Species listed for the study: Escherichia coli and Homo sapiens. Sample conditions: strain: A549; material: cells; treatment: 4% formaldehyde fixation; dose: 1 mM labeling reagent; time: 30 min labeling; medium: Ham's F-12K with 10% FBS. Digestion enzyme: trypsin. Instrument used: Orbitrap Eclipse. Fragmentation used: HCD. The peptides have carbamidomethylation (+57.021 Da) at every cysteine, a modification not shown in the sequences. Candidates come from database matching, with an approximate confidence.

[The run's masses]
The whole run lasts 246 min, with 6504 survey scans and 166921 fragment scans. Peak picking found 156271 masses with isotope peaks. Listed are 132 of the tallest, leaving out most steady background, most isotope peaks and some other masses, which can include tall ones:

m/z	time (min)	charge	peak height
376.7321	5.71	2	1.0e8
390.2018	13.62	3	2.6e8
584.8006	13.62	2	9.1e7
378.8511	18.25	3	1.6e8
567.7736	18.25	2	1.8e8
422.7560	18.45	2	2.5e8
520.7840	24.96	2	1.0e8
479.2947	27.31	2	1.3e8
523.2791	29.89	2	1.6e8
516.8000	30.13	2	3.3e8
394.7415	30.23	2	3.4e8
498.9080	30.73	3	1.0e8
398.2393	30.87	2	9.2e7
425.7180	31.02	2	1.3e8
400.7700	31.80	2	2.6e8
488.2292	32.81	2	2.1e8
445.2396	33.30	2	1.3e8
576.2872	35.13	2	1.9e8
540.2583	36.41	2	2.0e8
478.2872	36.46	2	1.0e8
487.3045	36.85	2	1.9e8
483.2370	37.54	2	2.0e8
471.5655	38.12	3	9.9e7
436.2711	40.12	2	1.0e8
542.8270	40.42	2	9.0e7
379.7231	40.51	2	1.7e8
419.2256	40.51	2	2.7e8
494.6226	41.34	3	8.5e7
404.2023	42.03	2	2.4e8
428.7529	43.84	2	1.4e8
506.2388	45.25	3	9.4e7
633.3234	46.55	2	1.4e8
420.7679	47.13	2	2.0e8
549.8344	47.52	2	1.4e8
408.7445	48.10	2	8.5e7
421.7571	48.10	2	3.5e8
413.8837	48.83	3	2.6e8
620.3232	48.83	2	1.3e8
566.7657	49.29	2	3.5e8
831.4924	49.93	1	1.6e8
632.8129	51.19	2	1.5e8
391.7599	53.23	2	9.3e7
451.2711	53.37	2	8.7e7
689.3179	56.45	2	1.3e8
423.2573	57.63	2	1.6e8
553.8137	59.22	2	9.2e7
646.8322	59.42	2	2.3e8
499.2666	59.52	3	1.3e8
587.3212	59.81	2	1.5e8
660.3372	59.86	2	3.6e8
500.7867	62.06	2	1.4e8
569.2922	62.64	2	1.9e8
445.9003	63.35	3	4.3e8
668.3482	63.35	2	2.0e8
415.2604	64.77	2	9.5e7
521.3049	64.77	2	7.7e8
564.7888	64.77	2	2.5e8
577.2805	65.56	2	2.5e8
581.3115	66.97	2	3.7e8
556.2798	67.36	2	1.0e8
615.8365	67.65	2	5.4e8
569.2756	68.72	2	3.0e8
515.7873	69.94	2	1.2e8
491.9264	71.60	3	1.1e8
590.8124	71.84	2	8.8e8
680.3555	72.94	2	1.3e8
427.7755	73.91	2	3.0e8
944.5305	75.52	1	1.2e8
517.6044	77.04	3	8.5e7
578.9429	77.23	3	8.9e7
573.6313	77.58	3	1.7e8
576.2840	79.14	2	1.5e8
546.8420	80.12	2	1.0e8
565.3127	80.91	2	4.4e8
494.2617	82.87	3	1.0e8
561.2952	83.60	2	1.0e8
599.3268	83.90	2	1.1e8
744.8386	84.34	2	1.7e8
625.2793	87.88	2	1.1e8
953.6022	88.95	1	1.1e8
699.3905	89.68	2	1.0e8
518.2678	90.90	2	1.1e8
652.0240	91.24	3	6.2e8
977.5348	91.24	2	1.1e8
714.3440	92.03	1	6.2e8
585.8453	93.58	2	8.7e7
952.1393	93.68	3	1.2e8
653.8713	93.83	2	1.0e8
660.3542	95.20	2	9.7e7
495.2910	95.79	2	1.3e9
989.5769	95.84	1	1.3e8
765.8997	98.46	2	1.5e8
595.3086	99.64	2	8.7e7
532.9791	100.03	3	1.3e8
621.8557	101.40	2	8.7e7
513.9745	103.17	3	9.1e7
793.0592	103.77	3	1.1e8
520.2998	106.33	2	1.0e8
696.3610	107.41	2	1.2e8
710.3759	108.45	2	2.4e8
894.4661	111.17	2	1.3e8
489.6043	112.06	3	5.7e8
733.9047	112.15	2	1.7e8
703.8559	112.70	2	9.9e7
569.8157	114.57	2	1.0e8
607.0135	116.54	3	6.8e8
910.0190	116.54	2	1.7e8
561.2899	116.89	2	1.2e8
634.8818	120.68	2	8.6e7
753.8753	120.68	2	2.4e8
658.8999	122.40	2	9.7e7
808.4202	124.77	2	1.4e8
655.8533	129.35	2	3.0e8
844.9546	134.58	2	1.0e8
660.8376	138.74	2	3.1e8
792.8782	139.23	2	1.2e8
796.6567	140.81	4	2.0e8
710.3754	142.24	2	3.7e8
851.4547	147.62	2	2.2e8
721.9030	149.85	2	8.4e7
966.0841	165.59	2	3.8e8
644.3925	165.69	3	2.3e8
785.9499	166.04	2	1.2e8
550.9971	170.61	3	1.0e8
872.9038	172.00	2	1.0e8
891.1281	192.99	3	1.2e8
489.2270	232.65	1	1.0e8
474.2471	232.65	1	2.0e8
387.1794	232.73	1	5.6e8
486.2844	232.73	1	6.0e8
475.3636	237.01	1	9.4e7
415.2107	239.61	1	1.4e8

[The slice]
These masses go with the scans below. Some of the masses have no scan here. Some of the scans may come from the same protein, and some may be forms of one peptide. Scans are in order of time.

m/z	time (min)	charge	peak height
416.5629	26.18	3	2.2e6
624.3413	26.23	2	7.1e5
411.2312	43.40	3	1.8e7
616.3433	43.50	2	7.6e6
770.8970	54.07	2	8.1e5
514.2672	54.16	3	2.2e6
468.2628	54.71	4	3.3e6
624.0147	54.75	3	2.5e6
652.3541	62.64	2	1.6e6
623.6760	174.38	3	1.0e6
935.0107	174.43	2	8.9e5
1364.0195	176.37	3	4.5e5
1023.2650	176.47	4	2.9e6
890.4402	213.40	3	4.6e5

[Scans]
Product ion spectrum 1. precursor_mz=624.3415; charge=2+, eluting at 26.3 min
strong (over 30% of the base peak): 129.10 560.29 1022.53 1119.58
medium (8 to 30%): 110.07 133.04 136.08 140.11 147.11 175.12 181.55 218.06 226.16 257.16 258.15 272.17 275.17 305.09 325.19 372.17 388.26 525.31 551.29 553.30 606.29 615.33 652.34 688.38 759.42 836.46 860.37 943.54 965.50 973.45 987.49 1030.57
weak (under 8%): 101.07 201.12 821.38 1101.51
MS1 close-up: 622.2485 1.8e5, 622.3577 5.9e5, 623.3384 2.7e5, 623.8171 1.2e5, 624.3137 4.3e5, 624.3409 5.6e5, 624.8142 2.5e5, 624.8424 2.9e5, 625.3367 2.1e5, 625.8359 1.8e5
Assigned peaks:
y1 175.12
y4 551.29
y5 652.34
y6 836.46
y7 965.50
y8 1022.53
y9 1119.58
y9^2+ 560.29
b2 226.16
prec-H2O^2+ 615.33
Imm-Q 101.07
Match: KPGEK[Propionyl]TFTQR
Assignment confidence: good, 90%

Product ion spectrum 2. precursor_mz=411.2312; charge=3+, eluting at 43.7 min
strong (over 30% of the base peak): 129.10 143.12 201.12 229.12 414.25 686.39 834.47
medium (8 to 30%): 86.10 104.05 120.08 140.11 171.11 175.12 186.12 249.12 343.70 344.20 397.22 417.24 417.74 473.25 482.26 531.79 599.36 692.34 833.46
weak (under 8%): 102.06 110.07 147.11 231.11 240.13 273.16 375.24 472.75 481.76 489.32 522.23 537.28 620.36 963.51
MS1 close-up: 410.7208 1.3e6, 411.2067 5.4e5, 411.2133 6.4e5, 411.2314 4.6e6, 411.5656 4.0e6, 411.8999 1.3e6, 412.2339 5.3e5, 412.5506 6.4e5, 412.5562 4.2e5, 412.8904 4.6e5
Assigned peaks:
y1 175.12
y4 414.25
y6 599.36
y7 686.39
y7^2+ 343.70
y8 833.46
y8^2+ 417.24
y9^2+ 481.76
b2 171.11
y4-NH3 397.22
y9-H2O^2+ 472.75
a2 143.12
int GK 186.12
int VE-CO 201.12
int VE 229.12
int PAA 240.13
int SGK 273.16
Imm-L/I 86.10
Imm-E 102.06
Imm-F 120.08
Match: GIVEFSGKPAAR
Assignment confidence: firm, 99%

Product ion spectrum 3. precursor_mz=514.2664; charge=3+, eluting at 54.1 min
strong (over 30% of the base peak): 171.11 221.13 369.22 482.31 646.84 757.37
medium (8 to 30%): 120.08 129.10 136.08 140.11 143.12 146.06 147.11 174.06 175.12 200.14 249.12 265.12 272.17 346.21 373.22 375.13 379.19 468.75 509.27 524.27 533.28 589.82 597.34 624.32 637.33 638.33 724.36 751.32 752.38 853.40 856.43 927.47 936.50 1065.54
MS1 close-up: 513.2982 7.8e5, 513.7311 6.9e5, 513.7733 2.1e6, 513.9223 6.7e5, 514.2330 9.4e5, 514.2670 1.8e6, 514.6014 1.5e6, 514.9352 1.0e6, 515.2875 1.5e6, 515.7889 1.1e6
Assigned peaks:
y1 175.12
y2 272.17
y3 373.22
y5 624.32
y6 752.38
y7 936.50
y7^2+ 468.75
y8 1065.54
y8^2+ 533.28
y9^2+ 589.82
y10^2+ 646.84
b2 249.12
y8-H2O^2+ 524.27
y10-NH3^2+ 638.33
a2 221.13
Imm-F 120.08
Match: TFNLEK[Propionyl]QNHTPR
Assignment confidence: good, 90%

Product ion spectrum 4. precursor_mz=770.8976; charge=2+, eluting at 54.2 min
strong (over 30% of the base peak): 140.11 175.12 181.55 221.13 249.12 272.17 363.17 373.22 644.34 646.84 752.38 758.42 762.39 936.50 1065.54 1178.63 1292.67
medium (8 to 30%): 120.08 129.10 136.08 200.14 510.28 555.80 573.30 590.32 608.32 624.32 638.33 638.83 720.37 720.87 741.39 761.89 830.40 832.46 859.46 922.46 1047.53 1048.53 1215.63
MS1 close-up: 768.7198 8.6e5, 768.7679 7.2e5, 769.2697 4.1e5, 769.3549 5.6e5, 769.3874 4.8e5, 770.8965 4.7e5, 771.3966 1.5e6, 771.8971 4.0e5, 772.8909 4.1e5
Same neutral mass as scan 3, at another charge and at about the same time. The peaks in common include scan 3's y1, y2, y3, y5, y6, y7, y8 and y10^2+.
Assigned peaks:
y1 175.12
y2 272.17
y3 373.22
y4 510.28
y5 624.32
y6 752.38
y7 936.50
y8 1065.54
y9 1178.63
y10 1292.67
y10^2+ 646.84
y11^2+ 720.37
b2 249.12
b3 363.17
y8-H2O 1047.53
y10-NH3^2+ 638.33
a2 221.13
prec-H2O^2+ 761.89
prec-NH3^2+ 762.39
Imm-F 120.08
y10-NH3^2+ iso1 638.83
y11^2+ iso1 720.87
y8-H2O iso1 1048.53
Match: TFNLEK[Propionyl]QNHTPR
Assignment confidence: good, 90%

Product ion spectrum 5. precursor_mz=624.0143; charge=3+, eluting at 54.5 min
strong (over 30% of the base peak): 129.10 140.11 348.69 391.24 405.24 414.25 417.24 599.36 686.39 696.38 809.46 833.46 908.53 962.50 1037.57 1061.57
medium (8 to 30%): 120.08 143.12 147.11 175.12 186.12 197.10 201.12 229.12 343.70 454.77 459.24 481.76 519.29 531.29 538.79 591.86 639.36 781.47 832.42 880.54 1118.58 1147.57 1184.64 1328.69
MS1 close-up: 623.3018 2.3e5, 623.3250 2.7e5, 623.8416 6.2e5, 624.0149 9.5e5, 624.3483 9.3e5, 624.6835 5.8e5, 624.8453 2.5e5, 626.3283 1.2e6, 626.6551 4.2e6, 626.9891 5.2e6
Against scan 2, the neutral mass is about 638.35 Da heavier. Shared peaks include that scan's y1, y4, y6, y7, y7^2+, y8, y8^2+ and y9^2+. Moved by the same mass: scan 2's b2 to 809.46 (b8 here).
Assigned peaks:
y1 175.12
y4 414.25
y6 599.36
y7 686.39
y7^2+ 343.70
y8 833.46
y8^2+ 417.24
y9 962.50
y9^2+ 481.76
y10 1061.57
y10^2+ 531.29
b6 639.36
b7 696.38
b7^2+ 348.69
b8 809.46
b8^2+ 405.24
b9 908.53
b9^2+ 454.77
b10 1037.57
b10^2+ 519.29
b11 1184.64
b13 1328.69
b2-NH3 197.10
a8 781.47
a9 880.54
int GK 186.12
int VE-CO 201.12
int VE 229.12
Imm-F 120.08
Match: GRPSGK[Propionyl]GIVEFSGKPAAR
Assignment confidence: good, 90%

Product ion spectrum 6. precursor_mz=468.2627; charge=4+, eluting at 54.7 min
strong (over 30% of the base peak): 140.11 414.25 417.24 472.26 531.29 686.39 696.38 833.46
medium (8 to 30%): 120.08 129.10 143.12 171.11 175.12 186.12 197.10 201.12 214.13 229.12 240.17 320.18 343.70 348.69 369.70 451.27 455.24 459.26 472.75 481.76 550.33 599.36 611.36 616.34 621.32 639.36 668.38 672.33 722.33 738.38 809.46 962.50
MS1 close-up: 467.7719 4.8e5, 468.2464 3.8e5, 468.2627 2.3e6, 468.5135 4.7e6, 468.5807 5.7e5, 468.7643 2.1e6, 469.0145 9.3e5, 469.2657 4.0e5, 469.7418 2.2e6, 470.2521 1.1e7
The same neutral mass as scan 5, in a different charge state and at about the same time. Shared peaks include scan 5's y6, y7, y7^2+, y8, y8^2+, y9, y9^2+ and y10^2+.
Assigned peaks:
y1 175.12
y4 414.25
y6 599.36
y7 686.39
y7^2+ 343.70
y8 833.46
y8^2+ 417.24
y9 962.50
y9^2+ 481.76
y10^2+ 531.29
y12^2+ 616.34
b2 214.13
b5 455.24
b6 639.36
b6^2+ 320.18
b7 696.38
b7^2+ 348.69
b8 809.46
y7-H2O 668.38
y9-H2O^2+ 472.75
b2-NH3 197.10
a6 611.36
int GI-CO 143.12
int GI 171.11
int GK 186.12
int VE-CO 201.12
int VE 229.12
Imm-F 120.08
Match: GRPSGK[Propionyl]GIVEFSGKPAAR
Assignment confidence: good, 90%

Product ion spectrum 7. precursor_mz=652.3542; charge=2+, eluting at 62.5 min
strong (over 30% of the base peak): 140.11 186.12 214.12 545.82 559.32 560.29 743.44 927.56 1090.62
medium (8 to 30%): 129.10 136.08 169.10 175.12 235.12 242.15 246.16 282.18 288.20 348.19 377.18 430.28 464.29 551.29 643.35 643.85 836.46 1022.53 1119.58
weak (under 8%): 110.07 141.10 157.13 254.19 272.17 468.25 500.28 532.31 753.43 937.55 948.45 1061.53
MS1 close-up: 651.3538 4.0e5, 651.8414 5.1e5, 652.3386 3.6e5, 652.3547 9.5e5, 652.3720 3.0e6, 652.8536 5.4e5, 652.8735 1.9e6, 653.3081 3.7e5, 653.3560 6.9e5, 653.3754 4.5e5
Compared with scan 1, the neutral mass is about 56.03 Da heavier. Recurring here: scan 1's y1, y4, y6, y8, y9 and y9^2+. Moved by the same mass: scan 1's b2 to 282.18.
Assigned peaks:
y1 175.12
y4 551.29
y6 836.46
y8 1022.53
y9 1119.58
y9^2+ 560.29
b2 282.18
b4 468.25
a1 157.13
a2 254.19
prec-H2O^2+ 643.35
prec-NH3^2+ 643.85
int FTQ 377.18
Match: K[Propionyl]PGEK[Propionyl]TFTQR
Assignment confidence: good, 85%
Other candidates: [Propionyl]-KPGEK[Propionyl]TFTQR, speculative, 5%

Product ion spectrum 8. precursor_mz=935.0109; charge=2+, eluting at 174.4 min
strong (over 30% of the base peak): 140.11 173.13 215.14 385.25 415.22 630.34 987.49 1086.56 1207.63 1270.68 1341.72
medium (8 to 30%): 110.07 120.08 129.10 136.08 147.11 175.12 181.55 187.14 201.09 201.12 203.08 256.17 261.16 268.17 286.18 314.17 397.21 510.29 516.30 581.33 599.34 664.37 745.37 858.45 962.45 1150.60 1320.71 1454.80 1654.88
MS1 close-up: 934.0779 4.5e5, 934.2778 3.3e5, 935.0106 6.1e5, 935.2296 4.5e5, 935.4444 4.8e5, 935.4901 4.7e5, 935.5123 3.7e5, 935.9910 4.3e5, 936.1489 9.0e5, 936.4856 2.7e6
Assigned peaks:
y1 175.12
y3 385.25
y4 516.30
y5 630.34
y6 745.37
y7 858.45
y8 987.49
y9 1086.56
y10 1270.68
y11 1341.72
y12 1454.80
y14 1654.88
b2 215.14
b3 286.18
b4 415.22
b6 599.34
b3-H2O 268.17
b4-H2O 397.21
b5-H2O 510.29
b6-H2O 581.33
a2 187.14
int AE 201.09
int AK[Propionyl] 256.17
int LAE 314.17
Match: TLAEIAK[Propionyl]VELDNMPLR
Assignment confidence: good, 90%

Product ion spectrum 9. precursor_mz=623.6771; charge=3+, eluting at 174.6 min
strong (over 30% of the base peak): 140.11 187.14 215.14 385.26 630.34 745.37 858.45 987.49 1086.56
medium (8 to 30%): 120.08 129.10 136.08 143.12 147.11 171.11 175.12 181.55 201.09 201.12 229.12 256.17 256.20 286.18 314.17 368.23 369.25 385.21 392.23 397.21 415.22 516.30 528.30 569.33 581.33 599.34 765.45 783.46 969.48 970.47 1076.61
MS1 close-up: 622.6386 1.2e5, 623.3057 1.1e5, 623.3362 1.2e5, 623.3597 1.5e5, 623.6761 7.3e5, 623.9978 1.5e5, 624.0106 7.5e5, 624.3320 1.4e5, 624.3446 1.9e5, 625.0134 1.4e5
The same neutral mass as scan 8, in a different charge state and at about the same time. Recurring here: scan 8's y1, y3, y4, y5, y6, y7, y8 and y9.
Assigned peaks:
y1 175.12
y3 385.26
y4 516.30
y5 630.34
y6 745.37
y7 858.45
y8 987.49
y9 1086.56
b2 215.14
b3 286.18
b4 415.22
b5 528.30
b6 599.34
b7 783.46
b7^2+ 392.23
y3-NH3 368.23
y8-H2O 969.48
y8-NH3 970.47
b4-H2O 397.21
b6-H2O 581.33
b7-H2O 765.45
a2 187.14
int AE 201.09
int VE-CO 201.12
int VE 229.12
int AK[Propionyl] 256.17
int LAE 314.17
int IAK[Propionyl] 369.25
int AEIA 385.21
Match: TLAEIAK[Propionyl]VELDNMPLR
Assignment confidence: good, 90%

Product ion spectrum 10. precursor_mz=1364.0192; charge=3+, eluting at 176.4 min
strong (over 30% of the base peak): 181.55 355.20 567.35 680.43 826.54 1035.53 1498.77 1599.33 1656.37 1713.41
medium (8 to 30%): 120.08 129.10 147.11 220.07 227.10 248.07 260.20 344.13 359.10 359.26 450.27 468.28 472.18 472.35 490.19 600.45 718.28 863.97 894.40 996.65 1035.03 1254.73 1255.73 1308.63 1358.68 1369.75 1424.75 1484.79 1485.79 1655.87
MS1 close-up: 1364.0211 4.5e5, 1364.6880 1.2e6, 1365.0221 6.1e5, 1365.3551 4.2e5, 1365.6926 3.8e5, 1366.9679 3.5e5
Assigned peaks:
y1 147.11
y2 260.20
y3 359.26
y4 472.35
y5 600.45
y7 826.54
y9 996.65
y11 1254.73
y12 1369.75
y13 1484.79
y18^2+ 1035.03
b2 248.07
b8 894.40
y1-H2O 129.10
b3-H2O 359.10
a2 220.07
int PMD 344.13
int PEK 355.20
int LPEK 468.28
int PMDQ 472.18
int PEKLV 567.35
int PEKLVI 680.43
Imm-F 120.08
y18^2+ iso1 1035.53
y11 iso1 1255.73
y13 iso1 1485.79
Match: CSEGSFLLTTFPRPVTVEPMDQLDDEEGLPEKLVIK
Assignment confidence: good, 90%

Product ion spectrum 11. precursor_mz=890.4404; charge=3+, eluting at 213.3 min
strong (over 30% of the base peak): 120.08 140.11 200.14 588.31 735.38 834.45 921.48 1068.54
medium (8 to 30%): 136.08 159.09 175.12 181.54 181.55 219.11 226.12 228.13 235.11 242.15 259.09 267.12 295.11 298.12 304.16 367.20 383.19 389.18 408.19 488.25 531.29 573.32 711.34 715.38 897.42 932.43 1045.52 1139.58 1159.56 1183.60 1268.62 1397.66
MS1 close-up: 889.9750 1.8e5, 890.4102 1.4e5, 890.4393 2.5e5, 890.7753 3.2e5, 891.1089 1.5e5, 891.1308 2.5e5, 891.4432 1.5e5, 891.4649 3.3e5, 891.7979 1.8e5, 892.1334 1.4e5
Assigned peaks:
y1 175.12
y2 304.16
y4 531.29
y5 588.31
y6 735.38
y7 834.45
y8 921.48
y9 1068.54
y10 1139.58
y11 1268.62
y12 1397.66
b2 228.13
b6 715.38
b10 1159.56
a2 200.14
int AF 219.11
int PQ 226.12
int FS 235.11
int EE 259.09
int PQY 389.18
int PQYV 488.25
Imm-F 120.08
Imm-Y 136.08
Match: NLPQYVSN[Deamidated]ELLEEAFSVFGQVER
Assignment confidence: good, 90%

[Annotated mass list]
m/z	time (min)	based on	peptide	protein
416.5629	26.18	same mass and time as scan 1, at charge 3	KPGEK[Propionyl]TFTQR	NONO
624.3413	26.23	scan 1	KPGEK[Propionyl]TFTQR	NONO
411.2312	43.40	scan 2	GIVEFSGKPAAR	NONO
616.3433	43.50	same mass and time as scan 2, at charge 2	GIVEFSGKPAAR	NONO
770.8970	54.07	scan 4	TFNLEK[Propionyl]QNHTPR	NONO
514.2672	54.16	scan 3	TFNLEK[Propionyl]QNHTPR	NONO
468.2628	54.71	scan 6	GRPSGK[Propionyl]GIVEFSGKPAAR	NONO
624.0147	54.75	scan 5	GRPSGK[Propionyl]GIVEFSGKPAAR	NONO
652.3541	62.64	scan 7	K[Propionyl]PGEK[Propionyl]TFTQR (site uncertain)	NONO
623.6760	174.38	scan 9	TLAEIAK[Propionyl]VELDNMPLR	NONO
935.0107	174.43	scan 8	TLAEIAK[Propionyl]VELDNMPLR	NONO
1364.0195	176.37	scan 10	CSEGSFLLTTFPRPVTVEPMDQLDDEEGLPEKLVIK	NONO
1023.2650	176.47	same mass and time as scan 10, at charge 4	CSEGSFLLTTFPRPVTVEPMDQLDDEEGLPEKLVIK	NONO
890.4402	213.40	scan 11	NLPQYVSN[Deamidated]ELLEEAFSVFGQVER	NONO

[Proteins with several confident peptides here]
- Scans 1, 2, 3, 4, 5, 6, 7, 8, 9, 10 and 11: 7 peptides of Non-POU domain-containing octamer-binding protein (NONO, Q15233). These scans cover residues 6-17, 64-73, 120-135, 154-176, 185-202 and 208-243 of its 471 residues.